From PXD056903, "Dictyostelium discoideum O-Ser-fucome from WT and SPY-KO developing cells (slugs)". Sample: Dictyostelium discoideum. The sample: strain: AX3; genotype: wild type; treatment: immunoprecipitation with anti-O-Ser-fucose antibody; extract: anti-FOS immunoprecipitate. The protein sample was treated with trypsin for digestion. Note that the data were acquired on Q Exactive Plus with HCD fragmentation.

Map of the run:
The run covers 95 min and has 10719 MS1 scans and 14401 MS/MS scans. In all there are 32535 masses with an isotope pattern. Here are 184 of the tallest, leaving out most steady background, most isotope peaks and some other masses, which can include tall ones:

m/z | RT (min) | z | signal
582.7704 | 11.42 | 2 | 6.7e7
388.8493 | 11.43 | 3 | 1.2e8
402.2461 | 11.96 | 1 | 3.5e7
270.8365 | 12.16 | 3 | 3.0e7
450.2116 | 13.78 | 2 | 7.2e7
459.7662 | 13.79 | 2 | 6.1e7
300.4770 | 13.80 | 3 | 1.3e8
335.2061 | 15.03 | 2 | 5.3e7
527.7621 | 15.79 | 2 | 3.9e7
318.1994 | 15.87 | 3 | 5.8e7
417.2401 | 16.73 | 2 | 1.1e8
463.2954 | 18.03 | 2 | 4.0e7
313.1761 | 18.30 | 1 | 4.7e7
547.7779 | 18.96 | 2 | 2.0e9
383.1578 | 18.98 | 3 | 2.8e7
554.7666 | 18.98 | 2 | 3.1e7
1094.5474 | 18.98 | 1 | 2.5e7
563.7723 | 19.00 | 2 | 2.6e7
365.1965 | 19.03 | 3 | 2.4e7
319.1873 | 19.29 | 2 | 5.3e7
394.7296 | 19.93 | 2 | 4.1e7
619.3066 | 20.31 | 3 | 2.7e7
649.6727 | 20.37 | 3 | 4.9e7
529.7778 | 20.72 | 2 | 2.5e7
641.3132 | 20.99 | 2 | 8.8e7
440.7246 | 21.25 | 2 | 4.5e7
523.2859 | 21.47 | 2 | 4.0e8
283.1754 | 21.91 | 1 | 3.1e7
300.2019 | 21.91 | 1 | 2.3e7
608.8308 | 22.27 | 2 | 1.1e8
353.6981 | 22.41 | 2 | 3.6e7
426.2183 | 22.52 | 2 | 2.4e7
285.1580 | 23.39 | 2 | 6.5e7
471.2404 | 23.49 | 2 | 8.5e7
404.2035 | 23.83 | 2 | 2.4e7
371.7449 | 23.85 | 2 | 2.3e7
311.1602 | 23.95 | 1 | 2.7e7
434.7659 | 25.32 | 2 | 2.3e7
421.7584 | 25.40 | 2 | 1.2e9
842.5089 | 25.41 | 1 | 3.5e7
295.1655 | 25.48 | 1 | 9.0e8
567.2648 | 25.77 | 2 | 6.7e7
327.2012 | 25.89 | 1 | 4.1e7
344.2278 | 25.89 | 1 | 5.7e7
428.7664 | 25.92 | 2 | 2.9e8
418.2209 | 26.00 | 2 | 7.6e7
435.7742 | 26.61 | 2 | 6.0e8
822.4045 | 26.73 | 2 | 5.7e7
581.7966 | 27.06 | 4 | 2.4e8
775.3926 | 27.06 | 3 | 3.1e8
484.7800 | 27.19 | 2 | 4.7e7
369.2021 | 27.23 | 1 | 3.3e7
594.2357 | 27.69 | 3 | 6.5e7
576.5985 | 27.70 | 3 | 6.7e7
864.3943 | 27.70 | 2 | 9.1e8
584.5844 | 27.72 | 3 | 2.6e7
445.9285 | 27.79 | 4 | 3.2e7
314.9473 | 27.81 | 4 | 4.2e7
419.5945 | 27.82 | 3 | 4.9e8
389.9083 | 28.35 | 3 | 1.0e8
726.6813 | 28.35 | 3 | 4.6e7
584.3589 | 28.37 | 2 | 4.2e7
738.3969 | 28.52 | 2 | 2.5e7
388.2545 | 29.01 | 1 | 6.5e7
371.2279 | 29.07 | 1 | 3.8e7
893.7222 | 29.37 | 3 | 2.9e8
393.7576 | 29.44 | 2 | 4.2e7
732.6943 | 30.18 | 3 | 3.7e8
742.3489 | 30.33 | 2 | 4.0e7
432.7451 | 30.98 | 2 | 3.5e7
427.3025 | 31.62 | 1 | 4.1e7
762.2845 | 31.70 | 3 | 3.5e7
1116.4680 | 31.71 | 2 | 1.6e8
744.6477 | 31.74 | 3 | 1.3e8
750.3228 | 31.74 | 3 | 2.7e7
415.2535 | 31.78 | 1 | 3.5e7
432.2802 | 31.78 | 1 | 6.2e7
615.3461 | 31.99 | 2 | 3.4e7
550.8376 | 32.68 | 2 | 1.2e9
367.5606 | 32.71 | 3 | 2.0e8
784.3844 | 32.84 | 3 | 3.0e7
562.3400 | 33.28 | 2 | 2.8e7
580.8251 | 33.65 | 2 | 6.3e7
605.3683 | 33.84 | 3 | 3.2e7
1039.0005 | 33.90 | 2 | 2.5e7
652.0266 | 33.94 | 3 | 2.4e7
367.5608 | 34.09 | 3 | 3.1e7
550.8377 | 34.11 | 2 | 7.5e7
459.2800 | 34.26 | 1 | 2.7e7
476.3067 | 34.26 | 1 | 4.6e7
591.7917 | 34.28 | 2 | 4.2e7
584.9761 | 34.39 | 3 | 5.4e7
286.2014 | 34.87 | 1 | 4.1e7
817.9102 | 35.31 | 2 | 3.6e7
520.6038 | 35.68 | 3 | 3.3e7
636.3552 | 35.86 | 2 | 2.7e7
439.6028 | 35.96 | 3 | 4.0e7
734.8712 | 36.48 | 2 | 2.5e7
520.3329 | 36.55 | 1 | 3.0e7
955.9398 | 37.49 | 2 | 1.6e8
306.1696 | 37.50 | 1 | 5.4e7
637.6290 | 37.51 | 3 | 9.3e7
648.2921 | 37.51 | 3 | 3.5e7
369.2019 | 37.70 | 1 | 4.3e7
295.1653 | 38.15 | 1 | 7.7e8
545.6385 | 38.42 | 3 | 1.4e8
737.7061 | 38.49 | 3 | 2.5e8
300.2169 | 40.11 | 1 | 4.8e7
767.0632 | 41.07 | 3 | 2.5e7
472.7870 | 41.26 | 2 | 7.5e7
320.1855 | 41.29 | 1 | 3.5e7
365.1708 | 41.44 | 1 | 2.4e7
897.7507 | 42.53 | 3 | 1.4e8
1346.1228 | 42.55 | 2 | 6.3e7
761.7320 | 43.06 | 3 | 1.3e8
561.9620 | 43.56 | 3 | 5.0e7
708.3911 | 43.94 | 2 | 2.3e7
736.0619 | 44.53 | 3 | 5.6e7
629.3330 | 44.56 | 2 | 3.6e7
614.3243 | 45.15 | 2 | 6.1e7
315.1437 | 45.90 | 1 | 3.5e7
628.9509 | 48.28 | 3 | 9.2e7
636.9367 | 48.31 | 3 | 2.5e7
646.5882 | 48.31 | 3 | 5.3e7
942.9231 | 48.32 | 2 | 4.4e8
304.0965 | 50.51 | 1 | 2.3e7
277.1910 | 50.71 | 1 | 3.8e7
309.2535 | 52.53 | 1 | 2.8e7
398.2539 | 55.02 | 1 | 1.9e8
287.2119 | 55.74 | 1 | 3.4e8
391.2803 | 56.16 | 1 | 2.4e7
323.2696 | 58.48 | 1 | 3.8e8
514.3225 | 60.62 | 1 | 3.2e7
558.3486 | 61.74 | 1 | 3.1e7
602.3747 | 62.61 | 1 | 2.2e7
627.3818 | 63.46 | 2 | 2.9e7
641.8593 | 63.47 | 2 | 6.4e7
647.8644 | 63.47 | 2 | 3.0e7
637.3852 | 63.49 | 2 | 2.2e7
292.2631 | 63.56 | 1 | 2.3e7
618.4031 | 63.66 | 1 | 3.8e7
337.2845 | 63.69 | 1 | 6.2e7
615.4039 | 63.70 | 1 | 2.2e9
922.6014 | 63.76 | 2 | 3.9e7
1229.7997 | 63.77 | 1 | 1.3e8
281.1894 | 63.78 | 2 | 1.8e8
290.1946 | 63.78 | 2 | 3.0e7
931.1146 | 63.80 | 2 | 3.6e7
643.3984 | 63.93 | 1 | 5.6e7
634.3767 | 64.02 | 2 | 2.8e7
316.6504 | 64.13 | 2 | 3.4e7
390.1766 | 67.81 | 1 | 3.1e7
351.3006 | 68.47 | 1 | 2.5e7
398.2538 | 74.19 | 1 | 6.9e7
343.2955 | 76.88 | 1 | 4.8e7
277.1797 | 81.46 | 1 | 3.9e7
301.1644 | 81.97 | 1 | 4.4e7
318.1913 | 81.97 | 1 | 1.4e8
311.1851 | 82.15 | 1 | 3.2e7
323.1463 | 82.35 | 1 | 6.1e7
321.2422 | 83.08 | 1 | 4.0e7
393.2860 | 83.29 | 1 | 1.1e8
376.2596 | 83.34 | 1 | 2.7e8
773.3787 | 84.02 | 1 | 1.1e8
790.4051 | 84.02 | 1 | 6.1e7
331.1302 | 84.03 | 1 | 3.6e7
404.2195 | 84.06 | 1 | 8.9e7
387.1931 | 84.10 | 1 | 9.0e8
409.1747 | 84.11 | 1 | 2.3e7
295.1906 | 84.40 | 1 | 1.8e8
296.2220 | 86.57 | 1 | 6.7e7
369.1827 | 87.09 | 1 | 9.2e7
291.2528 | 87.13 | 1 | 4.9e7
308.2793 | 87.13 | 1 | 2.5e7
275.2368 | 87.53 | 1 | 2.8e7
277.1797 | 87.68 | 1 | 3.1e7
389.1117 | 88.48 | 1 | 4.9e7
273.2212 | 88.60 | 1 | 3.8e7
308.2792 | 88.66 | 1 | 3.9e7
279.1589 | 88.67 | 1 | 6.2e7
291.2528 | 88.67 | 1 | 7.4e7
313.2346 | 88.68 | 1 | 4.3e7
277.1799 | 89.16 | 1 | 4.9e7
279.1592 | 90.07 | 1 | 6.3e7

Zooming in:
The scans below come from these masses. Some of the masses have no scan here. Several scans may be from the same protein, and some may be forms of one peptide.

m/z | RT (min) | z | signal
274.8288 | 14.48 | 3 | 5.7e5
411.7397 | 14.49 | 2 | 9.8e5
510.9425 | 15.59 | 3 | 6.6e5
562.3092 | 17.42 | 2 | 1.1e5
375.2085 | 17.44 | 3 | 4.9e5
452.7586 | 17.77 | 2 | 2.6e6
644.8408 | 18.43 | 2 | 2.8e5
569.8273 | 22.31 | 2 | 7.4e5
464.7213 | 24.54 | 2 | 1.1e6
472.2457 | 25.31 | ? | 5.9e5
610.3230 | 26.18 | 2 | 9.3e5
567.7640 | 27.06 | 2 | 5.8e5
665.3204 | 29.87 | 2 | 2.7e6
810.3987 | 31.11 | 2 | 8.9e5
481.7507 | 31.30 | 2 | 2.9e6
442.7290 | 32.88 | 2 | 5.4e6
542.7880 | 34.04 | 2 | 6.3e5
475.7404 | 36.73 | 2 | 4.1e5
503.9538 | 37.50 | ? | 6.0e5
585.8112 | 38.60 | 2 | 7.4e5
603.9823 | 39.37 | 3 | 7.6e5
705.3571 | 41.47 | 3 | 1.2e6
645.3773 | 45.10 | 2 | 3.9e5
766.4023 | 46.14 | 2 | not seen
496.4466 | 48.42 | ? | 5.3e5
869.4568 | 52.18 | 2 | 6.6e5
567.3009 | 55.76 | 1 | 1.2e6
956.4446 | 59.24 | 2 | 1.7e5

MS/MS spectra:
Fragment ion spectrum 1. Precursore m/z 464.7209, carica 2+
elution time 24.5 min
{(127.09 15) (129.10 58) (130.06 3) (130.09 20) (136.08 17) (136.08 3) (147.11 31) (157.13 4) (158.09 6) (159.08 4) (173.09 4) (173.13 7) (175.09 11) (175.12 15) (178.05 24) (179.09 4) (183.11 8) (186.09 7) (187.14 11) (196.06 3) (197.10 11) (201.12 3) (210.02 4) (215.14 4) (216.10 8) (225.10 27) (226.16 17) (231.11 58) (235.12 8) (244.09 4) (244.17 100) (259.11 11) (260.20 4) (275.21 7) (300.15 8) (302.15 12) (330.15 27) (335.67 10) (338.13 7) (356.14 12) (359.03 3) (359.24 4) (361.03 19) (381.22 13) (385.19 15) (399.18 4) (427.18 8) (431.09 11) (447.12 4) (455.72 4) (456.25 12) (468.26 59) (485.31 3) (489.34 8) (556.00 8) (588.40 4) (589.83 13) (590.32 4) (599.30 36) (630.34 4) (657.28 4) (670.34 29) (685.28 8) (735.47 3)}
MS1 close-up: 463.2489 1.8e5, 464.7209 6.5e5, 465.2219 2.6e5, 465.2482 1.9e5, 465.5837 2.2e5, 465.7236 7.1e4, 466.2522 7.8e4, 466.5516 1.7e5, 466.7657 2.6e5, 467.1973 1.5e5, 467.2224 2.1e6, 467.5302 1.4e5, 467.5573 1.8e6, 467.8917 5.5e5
Leading candidate: [-17.0265]-QFAMSHPK
Posterior probability: 99%
Ions assigned:
244.17: y2
468.26: y4
231.11: a2
129.10: y1-H2O
599.30: y5
147.11: y1
670.34: y6
225.10: int. SH
330.15: b3
130.09: y1-NH3
226.16: y2-H2O
381.22: y3
302.15: a3
356.14: int. MSH
259.11: b2
197.10: int. SH-CO
335.67: y6^2
300.15: y5^2
427.18: int. AMSH
685.28: b6
235.12: int. HP
338.13: int. MSH-H2O
657.28: a6
455.72: prec-H2O^2

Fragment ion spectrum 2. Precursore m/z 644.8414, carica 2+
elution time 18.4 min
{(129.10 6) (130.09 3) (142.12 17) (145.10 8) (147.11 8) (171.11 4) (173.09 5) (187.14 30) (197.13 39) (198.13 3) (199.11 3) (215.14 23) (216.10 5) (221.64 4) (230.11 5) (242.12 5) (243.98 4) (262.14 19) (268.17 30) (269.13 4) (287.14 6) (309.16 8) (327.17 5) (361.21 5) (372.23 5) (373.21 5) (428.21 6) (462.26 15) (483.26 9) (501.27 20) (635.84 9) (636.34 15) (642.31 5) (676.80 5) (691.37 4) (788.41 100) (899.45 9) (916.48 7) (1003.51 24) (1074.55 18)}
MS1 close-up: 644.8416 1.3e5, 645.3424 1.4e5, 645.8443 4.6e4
Leading candidate: LTASQPTQTVDK
Posterior probability: 99%
Ions assigned:
788.41: y7
197.13: b2-H2O
268.17: b3-H2O
187.14: a2
1003.51: y9
215.14: b2
501.27: b5
262.14: y2
1074.55: y10
636.34: prec-NH3^2
462.26: y4
635.84: prec-H2O^2
899.45: y8-NH3
483.26: b5-H2O
147.11: y1
309.16: int. QPT-H2O
145.10: int. TA-CO
916.48: y8
129.10: y1-H2O
428.21: int. PTQT
287.14: int. ASQ
173.09: int. TA
373.21: b4
642.31: int. PTQTVD
216.10: int. SQ
327.17: int. QPT
230.11: int. TQ
361.21: y3
171.11: int. PT-CO
691.37: y6
269.13: int. ASQ-H2O
130.09: y1-NH3
199.11: int. PT
198.13: b2-H2O+i

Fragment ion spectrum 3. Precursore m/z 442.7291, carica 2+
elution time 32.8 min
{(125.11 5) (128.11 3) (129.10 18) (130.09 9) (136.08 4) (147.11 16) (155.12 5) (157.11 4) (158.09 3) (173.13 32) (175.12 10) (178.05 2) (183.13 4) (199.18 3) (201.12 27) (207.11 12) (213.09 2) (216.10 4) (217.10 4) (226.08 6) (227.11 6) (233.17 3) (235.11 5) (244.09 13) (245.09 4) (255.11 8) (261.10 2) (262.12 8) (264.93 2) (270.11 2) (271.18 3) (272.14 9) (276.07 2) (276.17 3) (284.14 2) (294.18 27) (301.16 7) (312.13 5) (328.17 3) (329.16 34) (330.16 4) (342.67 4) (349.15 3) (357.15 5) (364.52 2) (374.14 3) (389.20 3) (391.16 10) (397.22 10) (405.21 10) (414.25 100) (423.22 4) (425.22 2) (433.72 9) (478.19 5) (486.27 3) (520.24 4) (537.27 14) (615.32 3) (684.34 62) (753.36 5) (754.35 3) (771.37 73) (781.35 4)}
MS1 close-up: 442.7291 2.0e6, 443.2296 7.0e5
Leading candidate: LSFNEFK
Posterior probability: 99%
Ions assigned:
771.37: y6
684.34: y5
173.13: a2
201.12: b2
294.18: y2
129.10: y1-H2O
147.11: y1
537.27: y4
244.09: int. NE
207.11: int. SF-CO
405.21: y3-H2O
391.16: int. FNE
130.09: y1-NH3
433.72: prec-H2O^2
262.12: int. FN
226.08: int. NE-H2O
478.19: int. SFNE
753.36: y6-H2O
235.11: int. SF
217.10: int. SF-H2O
342.67: y5^2
423.22: y3
520.24: y4-NH3
216.10: int. NE-CO
245.09: int. NE+i
349.15: int. SFN
276.17: y2-H2O

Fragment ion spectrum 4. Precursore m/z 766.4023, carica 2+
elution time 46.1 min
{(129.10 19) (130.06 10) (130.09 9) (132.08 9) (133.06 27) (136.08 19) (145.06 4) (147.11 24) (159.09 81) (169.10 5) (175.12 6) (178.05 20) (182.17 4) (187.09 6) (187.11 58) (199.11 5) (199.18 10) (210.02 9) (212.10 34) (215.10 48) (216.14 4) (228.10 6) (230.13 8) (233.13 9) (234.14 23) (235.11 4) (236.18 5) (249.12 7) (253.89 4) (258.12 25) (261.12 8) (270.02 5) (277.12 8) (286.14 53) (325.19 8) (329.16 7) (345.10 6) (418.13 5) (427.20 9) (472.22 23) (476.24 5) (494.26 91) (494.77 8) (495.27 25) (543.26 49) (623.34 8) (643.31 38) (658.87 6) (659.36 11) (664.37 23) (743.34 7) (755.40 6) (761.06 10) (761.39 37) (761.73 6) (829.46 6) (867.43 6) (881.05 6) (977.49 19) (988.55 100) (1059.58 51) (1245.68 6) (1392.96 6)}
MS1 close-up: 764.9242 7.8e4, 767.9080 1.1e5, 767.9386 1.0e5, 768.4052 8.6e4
Leading candidate: DVAWAPNIGLPYSK isolated at M+1
Posterior probability: 99%
Ions assigned:
988.55: y9
494.26: y4
159.09: Imm-W
187.11: a2
286.14: b3
1059.58: y10
543.26: b5
215.10: b2
212.10: int. PN
258.12: int. AW
495.27: y9^2+i
147.11: y1
472.22: b4
234.14: y2
664.37: y6
136.08: Imm-Y
129.10: y1-H2O
130.09: y1-NH3
233.13: int. PY-CO
623.34: y11^2
230.13: int. AW-CO
494.77: y9^2
325.19: int. PNI
261.12: int. PY
329.16: int. AWA
867.43: b8
1245.68: y11
169.10: int. AP
476.24: y4-H2O
216.14: y2-H2O

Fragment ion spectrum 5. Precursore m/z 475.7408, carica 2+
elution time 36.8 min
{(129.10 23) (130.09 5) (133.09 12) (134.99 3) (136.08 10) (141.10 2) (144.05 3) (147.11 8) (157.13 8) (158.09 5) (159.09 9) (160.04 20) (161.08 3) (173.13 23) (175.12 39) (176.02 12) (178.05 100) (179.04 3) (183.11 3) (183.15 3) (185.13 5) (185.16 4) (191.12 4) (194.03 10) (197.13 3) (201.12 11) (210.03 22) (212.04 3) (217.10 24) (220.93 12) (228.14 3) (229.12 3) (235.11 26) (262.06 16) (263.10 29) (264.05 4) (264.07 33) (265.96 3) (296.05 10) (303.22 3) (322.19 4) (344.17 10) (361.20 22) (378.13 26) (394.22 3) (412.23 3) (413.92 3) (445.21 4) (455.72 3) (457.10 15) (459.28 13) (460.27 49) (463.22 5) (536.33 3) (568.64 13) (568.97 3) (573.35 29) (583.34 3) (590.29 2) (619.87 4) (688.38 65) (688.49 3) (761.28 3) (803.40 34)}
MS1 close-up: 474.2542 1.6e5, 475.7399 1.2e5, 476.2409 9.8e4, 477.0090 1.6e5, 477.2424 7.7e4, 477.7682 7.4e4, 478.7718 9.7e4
Leading candidate: FDDIVWR
Posterior probability: 99%
Ions assigned:
688.38: y5
460.27: y3
175.12: y1
803.40: y6
573.35: y4
263.10: b2
378.13: b3
235.11: a2
361.20: y2
344.17: y2-NH3
159.09: Imm-W
158.09: y1-NH3
590.29: b5

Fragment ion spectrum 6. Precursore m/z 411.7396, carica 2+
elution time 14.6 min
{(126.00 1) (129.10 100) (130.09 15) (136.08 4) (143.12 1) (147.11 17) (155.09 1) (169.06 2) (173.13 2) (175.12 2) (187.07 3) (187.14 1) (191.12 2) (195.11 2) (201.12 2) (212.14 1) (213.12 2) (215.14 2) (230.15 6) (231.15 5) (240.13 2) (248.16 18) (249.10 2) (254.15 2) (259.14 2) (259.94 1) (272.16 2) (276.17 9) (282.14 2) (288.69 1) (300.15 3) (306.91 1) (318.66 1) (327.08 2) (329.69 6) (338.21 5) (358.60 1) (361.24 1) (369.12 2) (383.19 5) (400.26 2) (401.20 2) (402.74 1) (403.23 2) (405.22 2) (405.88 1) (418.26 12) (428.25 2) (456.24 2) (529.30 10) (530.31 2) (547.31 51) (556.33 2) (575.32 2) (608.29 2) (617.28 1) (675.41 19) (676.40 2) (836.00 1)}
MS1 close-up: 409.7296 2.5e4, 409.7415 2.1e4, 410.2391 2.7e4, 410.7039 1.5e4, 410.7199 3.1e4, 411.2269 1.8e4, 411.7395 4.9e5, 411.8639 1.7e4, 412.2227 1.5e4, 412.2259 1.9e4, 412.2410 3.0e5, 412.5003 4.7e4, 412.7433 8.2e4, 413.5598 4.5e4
Leading candidate: FKEGLTK
Posterior probability: 99%
Ions assigned:
129.10: y1-H2O
547.31: y5
675.41: y6
248.16: y2
147.11: y1
130.09: y1-NH3
418.26: y4
529.30: y5-H2O
276.17: b2
230.15: y2-H2O
329.69: y6-NH3^2
338.21: y6^2
187.07: int. EG
300.15: int. EGL
401.20: int. EGLT
405.22: b3
575.32: b5
400.26: y4-H2O
259.14: b2-NH3
254.15: int. GLT-H2O
201.12: y4-NH3^2
169.06: int. EG-H2O
282.14: int. EGL-H2O
403.23: prec-NH3^2
428.25: int. KEGL
215.14: int. LT
272.16: int. GLT
402.74: prec-H2O^2
361.24: y3
187.14: int. LT-CO

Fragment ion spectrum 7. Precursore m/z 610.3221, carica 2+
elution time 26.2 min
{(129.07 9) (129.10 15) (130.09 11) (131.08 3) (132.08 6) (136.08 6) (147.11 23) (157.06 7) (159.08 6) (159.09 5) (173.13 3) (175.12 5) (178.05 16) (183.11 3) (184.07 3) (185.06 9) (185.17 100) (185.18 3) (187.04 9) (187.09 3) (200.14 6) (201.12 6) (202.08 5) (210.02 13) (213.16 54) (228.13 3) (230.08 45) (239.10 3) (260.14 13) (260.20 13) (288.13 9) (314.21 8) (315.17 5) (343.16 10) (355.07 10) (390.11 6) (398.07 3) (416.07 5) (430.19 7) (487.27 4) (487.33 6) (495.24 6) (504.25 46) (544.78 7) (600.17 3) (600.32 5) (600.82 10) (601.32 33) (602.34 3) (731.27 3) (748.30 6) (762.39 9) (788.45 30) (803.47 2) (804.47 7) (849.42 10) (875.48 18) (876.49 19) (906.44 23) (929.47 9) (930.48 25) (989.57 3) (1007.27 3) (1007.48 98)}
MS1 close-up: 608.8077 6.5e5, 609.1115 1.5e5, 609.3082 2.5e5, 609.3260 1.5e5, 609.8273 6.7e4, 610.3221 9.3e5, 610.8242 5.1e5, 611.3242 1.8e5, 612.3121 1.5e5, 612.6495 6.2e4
Leading candidate: IVTGSC[+57.0215]DNLIK
Posterior probability: 99%
Ions assigned:
185.17: a2
1007.48: y9
213.16: b2
504.25: y9^2
230.08: int. DN
601.32: prec-H2O^2
906.44: y8
147.11: y1
129.10: y1-H2O
260.20: y2
130.09: y1-NH3
343.16: int. DNL
849.42: y7
762.39: y6
314.21: b3
544.78: y10-H2O^2
390.11: int. C[+57.0215]DN
487.33: y4
201.12: int. VT
495.24: y9-H2O^2
159.08: int. TG
200.14: int. NL-CO
202.08: int. DN-CO
131.08: int. TG-CO
173.13: int. VT-CO
228.13: int. NL
183.11: int. VT-H2O

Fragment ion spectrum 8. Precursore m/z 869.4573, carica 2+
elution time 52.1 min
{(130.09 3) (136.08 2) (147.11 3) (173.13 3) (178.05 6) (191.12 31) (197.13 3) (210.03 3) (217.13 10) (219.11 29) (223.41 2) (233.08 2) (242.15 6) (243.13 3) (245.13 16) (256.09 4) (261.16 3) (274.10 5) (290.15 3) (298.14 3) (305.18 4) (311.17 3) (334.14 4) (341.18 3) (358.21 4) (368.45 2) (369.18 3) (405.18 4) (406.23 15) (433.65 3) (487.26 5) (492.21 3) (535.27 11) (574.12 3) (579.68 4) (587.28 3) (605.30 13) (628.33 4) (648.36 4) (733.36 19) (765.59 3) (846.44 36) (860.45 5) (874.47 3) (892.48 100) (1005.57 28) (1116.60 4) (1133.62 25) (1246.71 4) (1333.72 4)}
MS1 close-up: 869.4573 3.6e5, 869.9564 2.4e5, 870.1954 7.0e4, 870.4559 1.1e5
Leading candidate: AFADSLQIPFLETSAK
Posterior probability: 99%
Ions assigned:
892.48: y8
846.44: b8
191.12: a2
219.11: b2
1005.57: y9
1133.62: y10
733.36: b7
245.13: int. PF
406.23: y4
605.30: b6
535.27: y5
217.13: int. PF-CO
242.15: int. LQ
274.10: int. ADS
860.45: prec-H2O^2
358.21: int. IPF
305.18: y3
334.14: int. FAD
1333.72: y12
405.18: b4
1116.60: y10-NH3
648.36: y6
256.09: int. ADS-H2O
1246.71: y11
587.28: b6-H2O
130.09: y1-NH3
243.13: int. LE
290.15: b3
147.11: y1
874.47: y8-H2O
492.21: b5
261.16: int. FL

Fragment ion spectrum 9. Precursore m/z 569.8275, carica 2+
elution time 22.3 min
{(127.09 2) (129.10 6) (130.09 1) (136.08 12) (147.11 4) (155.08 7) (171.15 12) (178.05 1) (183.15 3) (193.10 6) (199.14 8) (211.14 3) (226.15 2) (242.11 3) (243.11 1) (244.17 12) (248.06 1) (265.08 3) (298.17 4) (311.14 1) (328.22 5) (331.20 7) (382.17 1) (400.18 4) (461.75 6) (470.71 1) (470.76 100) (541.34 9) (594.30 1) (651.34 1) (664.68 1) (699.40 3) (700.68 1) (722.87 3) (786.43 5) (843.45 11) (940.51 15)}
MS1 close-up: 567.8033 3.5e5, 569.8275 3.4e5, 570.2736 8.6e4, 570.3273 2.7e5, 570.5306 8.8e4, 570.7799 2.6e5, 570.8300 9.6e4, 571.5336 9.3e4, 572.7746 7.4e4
Leading candidate: VVPGSSAPISPK
Posterior probability: 99%
Ions assigned:
470.76: y10^2
940.51: y10
171.15: a2
244.17: y2
843.45: y9
541.34: y5
199.14: b2
155.08: int. PG
331.20: y3
129.10: y1-H2O
461.75: y10-H2O^2
786.43: y8
298.17: y6-NH3^2
147.11: y1
400.18: int. PGSSA
211.14: int. PI
242.11: int. PGS
183.15: int. PI-CO
699.40: y7
127.09: int. PG-CO
226.15: y2-H2O
130.09: y1-NH3

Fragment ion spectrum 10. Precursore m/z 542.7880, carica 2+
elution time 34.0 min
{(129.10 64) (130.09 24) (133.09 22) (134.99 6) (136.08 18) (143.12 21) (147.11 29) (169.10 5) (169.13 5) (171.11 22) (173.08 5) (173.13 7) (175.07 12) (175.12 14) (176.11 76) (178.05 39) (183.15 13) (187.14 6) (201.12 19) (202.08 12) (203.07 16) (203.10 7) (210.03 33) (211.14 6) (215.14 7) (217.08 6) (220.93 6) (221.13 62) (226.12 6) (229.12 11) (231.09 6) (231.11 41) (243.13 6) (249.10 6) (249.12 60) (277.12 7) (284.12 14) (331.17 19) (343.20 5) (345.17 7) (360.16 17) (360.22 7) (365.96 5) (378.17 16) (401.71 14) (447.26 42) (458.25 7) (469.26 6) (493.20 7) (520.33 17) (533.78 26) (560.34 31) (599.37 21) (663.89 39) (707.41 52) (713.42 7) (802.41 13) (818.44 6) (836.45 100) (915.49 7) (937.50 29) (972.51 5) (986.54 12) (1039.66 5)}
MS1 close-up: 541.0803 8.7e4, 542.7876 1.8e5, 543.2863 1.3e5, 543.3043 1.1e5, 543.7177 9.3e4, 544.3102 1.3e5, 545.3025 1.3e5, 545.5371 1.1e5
Leading candidate: FTEFLSNVK
Posterior probability: 99%
Ions assigned:
836.45: y7
129.10: y1-H2O
221.13: a2
249.12: b2
707.41: y6
447.26: y4
231.11: b2-H2O
560.34: y5
147.11: y1
937.50: y8
533.78: prec-H2O^2
130.09: y1-NH3
201.12: int. LS
360.16: b3-H2O
378.17: b3
202.08: int. SN
277.12: int. EF
173.13: int. LS-CO
360.22: y3
469.26: y8^2
818.44: y7-H2O
343.20: y3-NH3

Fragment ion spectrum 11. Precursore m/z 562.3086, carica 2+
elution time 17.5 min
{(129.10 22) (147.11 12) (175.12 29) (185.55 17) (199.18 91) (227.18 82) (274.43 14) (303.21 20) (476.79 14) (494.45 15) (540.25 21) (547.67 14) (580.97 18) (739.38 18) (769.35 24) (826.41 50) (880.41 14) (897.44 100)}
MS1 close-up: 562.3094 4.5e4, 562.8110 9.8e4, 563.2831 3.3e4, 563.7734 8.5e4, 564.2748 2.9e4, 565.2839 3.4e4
Leading candidate: ILASASYDRK
Posterior probability: 99%
Ions assigned:
897.44: y8
199.18: a2
227.18: b2
826.41: y7
129.10: y1-H2O
303.21: y2
739.38: y6
880.41: y8-NH3
147.11: y1

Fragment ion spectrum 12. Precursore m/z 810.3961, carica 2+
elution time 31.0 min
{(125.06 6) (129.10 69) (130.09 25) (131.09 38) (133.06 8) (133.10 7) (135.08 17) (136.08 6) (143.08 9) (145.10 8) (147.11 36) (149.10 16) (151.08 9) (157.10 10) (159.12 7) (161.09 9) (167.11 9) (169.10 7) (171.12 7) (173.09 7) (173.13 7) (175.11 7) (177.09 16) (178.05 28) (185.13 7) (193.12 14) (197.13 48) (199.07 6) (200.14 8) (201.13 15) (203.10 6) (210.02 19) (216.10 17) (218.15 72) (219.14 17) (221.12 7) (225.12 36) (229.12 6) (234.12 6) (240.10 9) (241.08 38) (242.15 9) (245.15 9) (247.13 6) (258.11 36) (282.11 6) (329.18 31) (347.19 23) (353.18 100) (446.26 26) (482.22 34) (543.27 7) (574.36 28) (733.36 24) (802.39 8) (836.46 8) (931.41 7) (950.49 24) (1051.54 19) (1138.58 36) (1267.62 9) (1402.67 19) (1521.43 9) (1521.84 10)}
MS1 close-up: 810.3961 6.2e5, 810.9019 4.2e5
Leading candidate: [-17.0265]-QLQESTNFDKVEAK
Posterior probability: 99%
Ions assigned:
353.18: b3
218.15: y2
129.10: y1-H2O
197.13: a2
1138.58: y10
225.12: b2
147.11: y1
258.11: int. QE
482.22: b4
329.18: y3-H2O
574.36: y5
446.26: y4
130.09: y1-NH3
950.49: y8
347.19: y3
1402.67: b12
1051.54: y9
216.10: int. TN
201.13: y2-NH3
1267.62: y11
240.10: int. QE-H2O
242.15: int. LQ
836.46: y7
200.14: y2-H2O
931.41: b8
229.12: int. VE

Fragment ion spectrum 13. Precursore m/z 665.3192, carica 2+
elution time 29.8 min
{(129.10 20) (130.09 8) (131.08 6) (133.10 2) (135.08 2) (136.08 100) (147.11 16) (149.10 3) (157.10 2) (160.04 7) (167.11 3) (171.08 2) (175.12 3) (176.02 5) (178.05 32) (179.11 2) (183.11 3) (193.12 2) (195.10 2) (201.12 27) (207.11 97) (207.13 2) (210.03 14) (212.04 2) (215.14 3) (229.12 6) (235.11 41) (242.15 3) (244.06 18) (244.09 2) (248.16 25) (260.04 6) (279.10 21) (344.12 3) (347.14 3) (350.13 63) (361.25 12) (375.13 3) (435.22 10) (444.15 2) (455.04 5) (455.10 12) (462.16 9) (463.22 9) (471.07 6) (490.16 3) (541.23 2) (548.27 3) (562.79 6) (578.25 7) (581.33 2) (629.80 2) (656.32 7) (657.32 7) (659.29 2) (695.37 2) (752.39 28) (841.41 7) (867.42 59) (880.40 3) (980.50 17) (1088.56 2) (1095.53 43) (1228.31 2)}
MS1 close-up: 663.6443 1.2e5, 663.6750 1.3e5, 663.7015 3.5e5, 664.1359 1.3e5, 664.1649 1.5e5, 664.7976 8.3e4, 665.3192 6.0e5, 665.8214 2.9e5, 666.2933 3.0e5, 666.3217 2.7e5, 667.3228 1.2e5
Leading candidate: AYDIDGNGYITK
Posterior probability: 99%
Ions assigned:
136.08: Imm-Y
207.11: a2
350.13: b3
867.42: y8
1095.53: y10
235.11: b2
752.39: y7
201.12: int. DI-CO
248.16: y2
279.10: int. YD
129.10: y1-H2O
980.50: y9
147.11: y1
361.25: y3
435.22: a4
463.22: b4
130.09: y1-NH3
578.25: b5
656.32: prec-H2O^2
229.12: int. DI
215.14: int. IT
548.27: y10^2
581.33: y5
695.37: y6
629.80: y11^2

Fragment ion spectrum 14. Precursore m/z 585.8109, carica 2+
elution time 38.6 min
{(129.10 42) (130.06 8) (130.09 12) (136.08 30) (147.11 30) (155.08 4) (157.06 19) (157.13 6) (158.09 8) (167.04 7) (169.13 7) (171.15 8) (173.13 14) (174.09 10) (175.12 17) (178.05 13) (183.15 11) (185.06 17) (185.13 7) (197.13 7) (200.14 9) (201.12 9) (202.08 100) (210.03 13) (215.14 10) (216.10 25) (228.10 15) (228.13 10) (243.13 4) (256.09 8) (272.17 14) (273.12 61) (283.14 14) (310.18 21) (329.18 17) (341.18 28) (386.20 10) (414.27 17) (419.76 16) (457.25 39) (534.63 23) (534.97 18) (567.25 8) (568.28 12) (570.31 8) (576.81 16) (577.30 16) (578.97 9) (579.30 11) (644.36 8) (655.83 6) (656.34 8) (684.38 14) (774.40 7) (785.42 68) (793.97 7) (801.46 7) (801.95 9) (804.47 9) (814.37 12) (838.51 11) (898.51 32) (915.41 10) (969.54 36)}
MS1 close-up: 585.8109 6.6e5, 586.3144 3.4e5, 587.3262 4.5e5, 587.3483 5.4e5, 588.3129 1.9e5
Leading candidate: SNALTNIFYK
Posterior probability: 99%
Ions assigned:
202.08: b2
785.42: y6
273.12: b3
129.10: y1-H2O
457.25: y3
969.54: y8
898.51: y7
136.08: Imm-Y
147.11: y1
216.10: int. TN
310.18: y2
329.18: int. LTN
185.06: b2-NH3
577.30: prec-NH3^2
576.81: prec-H2O^2
684.38: y5
130.09: y1-NH3
174.09: a2
228.13: int. NI
386.20: b4
215.14: int. LT
200.14: int. NI-CO
256.09: b3-NH3
197.13: int. LT-H2O
185.13: int. AL
157.13: int. AL-CO

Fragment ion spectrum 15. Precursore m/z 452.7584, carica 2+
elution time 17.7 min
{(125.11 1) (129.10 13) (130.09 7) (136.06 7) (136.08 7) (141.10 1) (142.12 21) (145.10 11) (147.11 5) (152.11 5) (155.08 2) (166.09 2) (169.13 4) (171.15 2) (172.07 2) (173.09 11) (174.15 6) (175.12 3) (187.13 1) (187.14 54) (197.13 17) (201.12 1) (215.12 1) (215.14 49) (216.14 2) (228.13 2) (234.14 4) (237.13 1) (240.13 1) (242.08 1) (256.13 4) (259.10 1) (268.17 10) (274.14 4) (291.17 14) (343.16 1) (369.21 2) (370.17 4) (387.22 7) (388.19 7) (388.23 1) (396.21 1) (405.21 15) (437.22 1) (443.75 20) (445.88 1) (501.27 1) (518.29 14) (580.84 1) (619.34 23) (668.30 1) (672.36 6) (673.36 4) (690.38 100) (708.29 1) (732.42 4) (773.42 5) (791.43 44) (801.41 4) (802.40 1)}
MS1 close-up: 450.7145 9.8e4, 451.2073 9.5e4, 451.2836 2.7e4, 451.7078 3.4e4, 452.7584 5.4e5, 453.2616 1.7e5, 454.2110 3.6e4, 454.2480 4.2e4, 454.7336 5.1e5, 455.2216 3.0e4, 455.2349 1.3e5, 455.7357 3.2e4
Leading candidate: ITATLNGSK
Posterior probability: 99%
Ions assigned:
690.38: y7
187.14: a2
215.14: b2
791.43: y8
619.34: y6
443.75: prec-H2O^2
197.13: b2-H2O
405.21: y4
291.17: y3
518.29: y5
129.10: y1-H2O
173.09: int. TA
145.10: int. TA-CO
268.17: b3-H2O
130.09: y1-NH3
387.22: y8-H2O^2
388.19: y4-NH3
672.36: y7-H2O
147.11: y1
773.42: y8-H2O
234.14: y2
274.14: y3-NH3
673.36: y7-NH3
172.07: int. NG
369.21: b4-H2O
155.08: int. TA-H2O
228.13: int. LN
501.27: y5-NH3
259.10: int. NGS
396.21: y8^2

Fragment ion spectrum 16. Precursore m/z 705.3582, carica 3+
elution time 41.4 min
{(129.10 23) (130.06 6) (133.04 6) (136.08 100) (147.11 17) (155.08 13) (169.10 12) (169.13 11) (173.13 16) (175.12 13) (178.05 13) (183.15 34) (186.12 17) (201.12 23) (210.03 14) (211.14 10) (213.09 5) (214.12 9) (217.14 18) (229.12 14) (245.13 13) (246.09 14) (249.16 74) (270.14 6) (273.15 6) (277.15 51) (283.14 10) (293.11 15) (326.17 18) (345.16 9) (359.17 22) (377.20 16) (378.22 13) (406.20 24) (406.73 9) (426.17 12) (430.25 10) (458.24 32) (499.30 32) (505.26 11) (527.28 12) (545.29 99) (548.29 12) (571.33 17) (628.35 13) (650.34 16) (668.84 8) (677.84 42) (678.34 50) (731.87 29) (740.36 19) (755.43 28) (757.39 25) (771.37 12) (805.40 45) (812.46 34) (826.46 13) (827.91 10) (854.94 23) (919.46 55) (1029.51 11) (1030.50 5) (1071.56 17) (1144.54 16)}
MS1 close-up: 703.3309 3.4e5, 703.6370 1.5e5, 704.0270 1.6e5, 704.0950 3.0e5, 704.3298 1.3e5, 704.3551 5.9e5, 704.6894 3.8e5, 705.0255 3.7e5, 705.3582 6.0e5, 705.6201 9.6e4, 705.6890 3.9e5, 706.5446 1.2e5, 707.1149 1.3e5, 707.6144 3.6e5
Leading candidate: LYEVFYDLSNGGKEPLNR
Posterior probability: 99%
Ions assigned:
136.08: Imm-Y
249.16: a2
919.46: y16^2
277.15: b2
805.40: y14^2
499.30: y4
731.87: y13^2
406.20: b3
854.94: y15^2
1071.56: y10
650.34: y12^2
175.12: y1
628.35: y5
527.28: y10-H2O^2
426.17: int. FYD
505.26: b4
Probably mixed in: IMNVIGEPIDGC[+57.0215]GPIPATEK, charge 3, m/z 704.35; its peaks: y1 147.11, b2 245.13, b3 359.17, y3 377.20, b4 458.24, y5 545.29, b5 571.33, y7 755.43, b7 757.39, y8 812.46

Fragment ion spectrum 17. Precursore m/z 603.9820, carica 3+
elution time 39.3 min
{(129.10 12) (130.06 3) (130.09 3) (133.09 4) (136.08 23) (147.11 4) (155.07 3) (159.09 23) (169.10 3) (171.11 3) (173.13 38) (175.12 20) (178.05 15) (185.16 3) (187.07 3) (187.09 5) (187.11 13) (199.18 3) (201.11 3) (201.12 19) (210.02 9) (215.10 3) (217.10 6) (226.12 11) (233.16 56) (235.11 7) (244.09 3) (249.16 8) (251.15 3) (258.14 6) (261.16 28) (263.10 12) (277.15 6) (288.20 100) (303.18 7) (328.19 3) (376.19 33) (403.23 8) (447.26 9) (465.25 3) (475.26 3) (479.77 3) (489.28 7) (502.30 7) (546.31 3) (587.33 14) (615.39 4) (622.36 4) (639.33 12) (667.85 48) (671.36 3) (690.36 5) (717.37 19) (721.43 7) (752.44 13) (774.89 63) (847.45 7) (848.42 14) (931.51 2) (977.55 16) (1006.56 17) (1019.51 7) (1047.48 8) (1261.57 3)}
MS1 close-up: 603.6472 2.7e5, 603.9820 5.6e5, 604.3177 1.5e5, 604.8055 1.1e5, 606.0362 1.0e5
Leading candidate: IFDVGGENPQHLVDLR isolated at M+1
Posterior probability: 99%
Ions assigned:
288.20: y2
774.89: y14^2
233.16: a2
667.85: y12^2
376.19: b3
261.16: b2
175.12: y1
717.37: y13^2
977.55: y8
848.42: y15^2
752.44: y6
187.11: int. DV-CO
263.10: int. FD
639.33: y11^2
226.12: int. PQ
447.26: a4
403.23: y3
235.11: int. FD-CO
502.30: y4
489.28: y8^2
690.36: int. PQHLVD
615.39: y5
187.07: int. GE
215.10: int. DV
465.25: int. HLVD
475.26: b4
251.15: int. HL
546.31: y9^2
328.19: int. LVD

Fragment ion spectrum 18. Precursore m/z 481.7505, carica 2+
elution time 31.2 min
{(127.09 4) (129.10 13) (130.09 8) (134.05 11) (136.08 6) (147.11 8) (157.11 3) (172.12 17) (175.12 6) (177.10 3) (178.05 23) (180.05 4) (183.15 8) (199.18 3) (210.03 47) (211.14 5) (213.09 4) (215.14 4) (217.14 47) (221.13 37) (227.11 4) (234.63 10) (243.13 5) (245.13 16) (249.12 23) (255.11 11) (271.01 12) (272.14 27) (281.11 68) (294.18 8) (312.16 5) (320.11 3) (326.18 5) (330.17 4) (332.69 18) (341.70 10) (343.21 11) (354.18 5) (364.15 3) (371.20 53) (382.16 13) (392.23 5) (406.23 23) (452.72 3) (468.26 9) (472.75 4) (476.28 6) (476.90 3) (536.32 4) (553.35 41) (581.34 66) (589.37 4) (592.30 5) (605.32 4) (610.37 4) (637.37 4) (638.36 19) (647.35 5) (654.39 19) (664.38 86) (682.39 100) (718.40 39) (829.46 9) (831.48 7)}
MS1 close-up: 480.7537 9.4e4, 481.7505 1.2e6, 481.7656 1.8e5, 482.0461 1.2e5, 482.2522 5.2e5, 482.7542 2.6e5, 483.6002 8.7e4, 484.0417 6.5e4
Leading candidate: RDVPITFD
Posterior probability: 99%
Ions assigned:
682.39: b6
664.38: b6-H2O
281.11: y2
581.34: b5
371.20: b3
553.35: a5
221.13: int. TF-CO
272.14: b2
406.23: b7-H2O^2
249.12: int. TF
654.39: a6
332.69: b6-H2O^2
382.16: y3
134.05: y1
343.21: a3
255.11: b2-NH3
234.63: b4^2
341.70: b6^2
468.26: b4
829.46: b7
183.15: int. PI-CO
592.30: y5
312.16: int. DVP
211.14: int. PI
354.18: b3-NH3
472.75: prec-H2O^2
215.14: int. IT
364.15: y3-H2O

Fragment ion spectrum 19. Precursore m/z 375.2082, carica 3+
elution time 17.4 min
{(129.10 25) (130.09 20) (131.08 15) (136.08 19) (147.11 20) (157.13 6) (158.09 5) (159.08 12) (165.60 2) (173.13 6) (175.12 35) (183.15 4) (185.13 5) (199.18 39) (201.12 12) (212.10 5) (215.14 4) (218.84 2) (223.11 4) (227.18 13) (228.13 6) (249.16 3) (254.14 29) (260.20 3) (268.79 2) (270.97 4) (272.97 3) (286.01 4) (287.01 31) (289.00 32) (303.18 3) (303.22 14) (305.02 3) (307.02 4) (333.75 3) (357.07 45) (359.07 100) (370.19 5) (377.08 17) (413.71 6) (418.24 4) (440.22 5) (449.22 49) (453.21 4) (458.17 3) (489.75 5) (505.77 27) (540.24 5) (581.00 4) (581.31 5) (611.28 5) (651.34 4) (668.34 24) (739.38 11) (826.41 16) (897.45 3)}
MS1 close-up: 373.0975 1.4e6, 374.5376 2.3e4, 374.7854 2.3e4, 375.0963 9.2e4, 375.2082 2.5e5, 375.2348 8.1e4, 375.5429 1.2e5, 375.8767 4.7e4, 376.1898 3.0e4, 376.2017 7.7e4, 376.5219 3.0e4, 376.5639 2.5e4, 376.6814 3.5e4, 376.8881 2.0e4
Same neutral mass as scan 11, at another charge and at about the same time. Shared peaks include that scan's b2, y1, y2, y6, y7 and y8.
Leading candidate: ILASASYDRK
Posterior probability: 99%
Ions assigned:
449.22: y8^2
199.18: a2
505.77: y9^2
129.10: y1-H2O
668.34: y5
147.11: y1
130.09: y1-NH3
136.08: Imm-Y
826.41: y7
303.22: y2
227.18: b2
739.38: y6
413.71: y7^2
581.31: y4
370.19: y6^2
440.22: y8-H2O^2
418.24: y3
897.45: y8

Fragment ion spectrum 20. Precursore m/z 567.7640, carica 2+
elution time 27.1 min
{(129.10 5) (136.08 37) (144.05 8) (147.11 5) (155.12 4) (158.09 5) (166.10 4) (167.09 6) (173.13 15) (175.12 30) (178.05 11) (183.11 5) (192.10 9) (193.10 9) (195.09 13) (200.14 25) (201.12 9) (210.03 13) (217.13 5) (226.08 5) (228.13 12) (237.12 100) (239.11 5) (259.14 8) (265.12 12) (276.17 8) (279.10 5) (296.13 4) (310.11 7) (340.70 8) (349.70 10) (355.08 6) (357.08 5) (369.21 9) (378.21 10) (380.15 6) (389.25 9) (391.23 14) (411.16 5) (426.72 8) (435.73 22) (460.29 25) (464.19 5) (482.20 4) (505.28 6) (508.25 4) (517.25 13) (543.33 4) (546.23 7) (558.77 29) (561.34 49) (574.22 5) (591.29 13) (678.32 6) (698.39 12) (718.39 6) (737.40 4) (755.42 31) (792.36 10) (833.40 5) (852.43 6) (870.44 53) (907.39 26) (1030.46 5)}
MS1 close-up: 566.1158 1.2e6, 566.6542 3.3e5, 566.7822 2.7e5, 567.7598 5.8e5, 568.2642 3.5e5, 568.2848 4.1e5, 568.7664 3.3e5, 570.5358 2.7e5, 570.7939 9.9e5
Leading candidate: NLDNSPFGDR
Posterior probability: 99%
Ions assigned:
175.12: y1
907.39: y8
200.14: a2
591.29: y5
228.13: b2
792.36: y7
678.32: y6
158.09: y1-NH3

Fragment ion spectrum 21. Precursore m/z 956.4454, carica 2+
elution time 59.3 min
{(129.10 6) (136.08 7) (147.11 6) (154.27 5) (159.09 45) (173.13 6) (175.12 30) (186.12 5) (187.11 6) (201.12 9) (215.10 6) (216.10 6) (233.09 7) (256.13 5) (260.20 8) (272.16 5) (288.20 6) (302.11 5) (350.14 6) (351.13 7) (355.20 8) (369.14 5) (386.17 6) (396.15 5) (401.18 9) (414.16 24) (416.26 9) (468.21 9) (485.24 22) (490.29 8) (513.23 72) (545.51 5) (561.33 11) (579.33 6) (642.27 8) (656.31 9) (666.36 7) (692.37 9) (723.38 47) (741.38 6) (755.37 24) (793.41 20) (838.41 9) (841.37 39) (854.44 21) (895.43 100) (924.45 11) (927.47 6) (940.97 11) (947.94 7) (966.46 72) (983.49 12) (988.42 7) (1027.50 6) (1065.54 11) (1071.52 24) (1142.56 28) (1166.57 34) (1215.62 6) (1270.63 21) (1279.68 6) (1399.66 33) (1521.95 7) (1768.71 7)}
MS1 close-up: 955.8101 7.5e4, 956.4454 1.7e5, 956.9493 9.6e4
Leading candidate: [-17.0265]-QSTNVEQAFMTMATEIK
Posterior probability: 99%
Ions assigned:
513.23: b5
841.37: b8
1399.66: y12
1142.56: y10
1071.52: y9
414.16: b4
485.24: a5
1270.63: y11
793.41: y7
924.45: y8
561.33: y5
692.37: y6
490.29: y4
642.27: b6
260.20: y2
988.42: b9
947.94: prec-NH3^2
129.10: y1-H2O
386.17: a4
147.11: y1
396.15: b4-H2O

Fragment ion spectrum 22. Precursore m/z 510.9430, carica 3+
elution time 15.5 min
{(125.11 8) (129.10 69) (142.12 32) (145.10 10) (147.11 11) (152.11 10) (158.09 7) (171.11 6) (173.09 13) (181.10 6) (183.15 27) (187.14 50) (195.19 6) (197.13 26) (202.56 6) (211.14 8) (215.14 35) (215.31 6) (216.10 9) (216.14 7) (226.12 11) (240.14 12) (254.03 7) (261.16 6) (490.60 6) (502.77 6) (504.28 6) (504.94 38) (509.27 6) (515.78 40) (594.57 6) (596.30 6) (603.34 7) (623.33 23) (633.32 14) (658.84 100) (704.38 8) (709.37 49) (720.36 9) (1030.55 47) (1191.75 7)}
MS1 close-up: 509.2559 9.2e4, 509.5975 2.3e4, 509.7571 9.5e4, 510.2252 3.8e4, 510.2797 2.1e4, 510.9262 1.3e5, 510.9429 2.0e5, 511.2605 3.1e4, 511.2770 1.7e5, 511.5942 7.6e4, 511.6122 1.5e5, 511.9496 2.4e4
Relative to scan 2, this peptide measures about 242.14 Da heavier. The peaks in common include scan 2's b2 and y1. Moved by the same mass: scan 2's y2 to 504.28 (y4 here), y7 to 1030.55 (y9 here).
Leading candidate: LTASQPTQTVDKNK
Posterior probability: 99%
Ions assigned:
658.84: y12^2
129.10: y1-H2O
187.14: a2
709.37: y13^2
1030.55: y9
515.78: y9^2
504.94: prec-H2O^3
215.14: b2
197.13: b2-H2O
623.33: y11^2
173.09: int. TA
226.12: int. QP
147.11: y1
145.10: int. TA-CO
216.10: int. SQ
261.16: y2
504.28: y4

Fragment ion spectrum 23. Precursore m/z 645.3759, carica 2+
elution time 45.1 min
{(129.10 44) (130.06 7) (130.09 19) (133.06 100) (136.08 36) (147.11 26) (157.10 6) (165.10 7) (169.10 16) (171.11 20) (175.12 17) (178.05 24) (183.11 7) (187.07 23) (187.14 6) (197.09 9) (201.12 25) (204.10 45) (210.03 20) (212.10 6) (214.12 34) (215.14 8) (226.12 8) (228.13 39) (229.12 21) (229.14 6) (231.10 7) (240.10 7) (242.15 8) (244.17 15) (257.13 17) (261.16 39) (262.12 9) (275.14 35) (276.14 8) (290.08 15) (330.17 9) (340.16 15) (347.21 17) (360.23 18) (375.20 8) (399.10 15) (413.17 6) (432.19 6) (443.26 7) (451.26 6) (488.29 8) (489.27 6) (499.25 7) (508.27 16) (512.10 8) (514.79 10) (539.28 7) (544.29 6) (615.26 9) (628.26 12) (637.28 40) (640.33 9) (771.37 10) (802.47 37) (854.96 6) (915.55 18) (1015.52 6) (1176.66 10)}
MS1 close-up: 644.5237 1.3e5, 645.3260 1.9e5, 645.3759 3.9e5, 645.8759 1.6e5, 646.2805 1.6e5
Leading candidate: IGGFITEVIVGGK
Posterior probability: 99%
Ions assigned:
129.10: y1-H2O
228.13: b3
261.16: y3
802.47: y8
214.12: int. VGG
147.11: y1
171.11: b2
130.09: y1-NH3
360.23: y4
915.55: y9
347.21: a4
1176.66: y12
262.12: int. GGF
330.17: int. TEV
488.29: b5
375.20: b4

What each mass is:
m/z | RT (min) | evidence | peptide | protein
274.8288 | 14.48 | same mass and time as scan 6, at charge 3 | FKEGLTK | DDB_G0274781
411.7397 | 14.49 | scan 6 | FKEGLTK | DDB_G0274781
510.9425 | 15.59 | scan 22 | LTASQPTQTVDKNK | rab1A
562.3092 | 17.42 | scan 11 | ILASASYDRK | sec13
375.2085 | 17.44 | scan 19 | ILASASYDRK | sec13
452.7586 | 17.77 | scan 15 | ITATLNGSK | DDB_G0274781
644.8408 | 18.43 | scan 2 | LTASQPTQTVDK | rab1A
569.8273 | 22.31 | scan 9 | VVPGSSAPISPK | rab1A
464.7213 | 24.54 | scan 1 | [-17.0265]-QFAMSHPK | DDB_G0274781
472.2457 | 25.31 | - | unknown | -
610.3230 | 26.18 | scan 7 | IVTGSC[+57.0215]DNLIK | sec13
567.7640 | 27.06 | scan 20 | NLDNSPFGDR | DDB_G0274781
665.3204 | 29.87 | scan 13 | AYDIDGNGYITK | DDB_G0274781
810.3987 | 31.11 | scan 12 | [-17.0265]-QLQESTNFDKVEAK | DDB_G0274781
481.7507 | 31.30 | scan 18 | RDVPITFD | DDB_G0274781
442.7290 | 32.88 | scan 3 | LSFNEFK | DDB_G0274781
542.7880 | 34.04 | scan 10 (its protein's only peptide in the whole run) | FTEFLSNVK | DDB_G0276837 (rests on one peptide)
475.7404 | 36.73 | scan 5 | FDDIVWR | sec13
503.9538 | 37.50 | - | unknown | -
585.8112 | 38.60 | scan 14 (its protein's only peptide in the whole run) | SNALTNIFYK | DDB_G0283669 (rests on one peptide)
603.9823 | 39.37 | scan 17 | IFDVGGENPQHLVDLR isolated at M+1 | sec13
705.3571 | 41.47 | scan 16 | LYEVFYDLSNGGKEPLNR | DDB_G0274781
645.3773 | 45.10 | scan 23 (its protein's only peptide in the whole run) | IGGFITEVIVGGK | Uncharacterized protein (Q54JG9) (rests on one peptide)
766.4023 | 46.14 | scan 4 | DVAWAPNIGLPYSK isolated at M+1 | sec13
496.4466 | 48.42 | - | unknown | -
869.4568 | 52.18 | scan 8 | AFADSLQIPFLETSAK | rab1A
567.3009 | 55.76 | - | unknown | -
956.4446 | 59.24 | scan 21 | [-17.0265]-QSTNVEQAFMTMATEIK | rab1A

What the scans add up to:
- Scans 1, 3, 6, 12, 13, 15, 16, 18 and 20: 9 peptides of Recoverin family protein DDB_G0274781 (DDB_G0274781, Q86A72). These scans cover residues 27-40, 42-59, 62-68, 76-85, 125-136 and 194-225 of its 225 residues.
- Scans 2, 8, 9, 21 and 22: 5 peptides of Ras-related protein Rab-1A (rab1A, P34139). These scans cover residues 138-170 and 173-198 of its 202 residues.
- Scans 4, 5, 7, 11, 17 and 19: 5 peptides of Protein SEC13 homolog (sec13, Q54DS8). These scans cover residues 37-52, 71-80, 180-190, 214-227 and 256-262 of its 301 residues.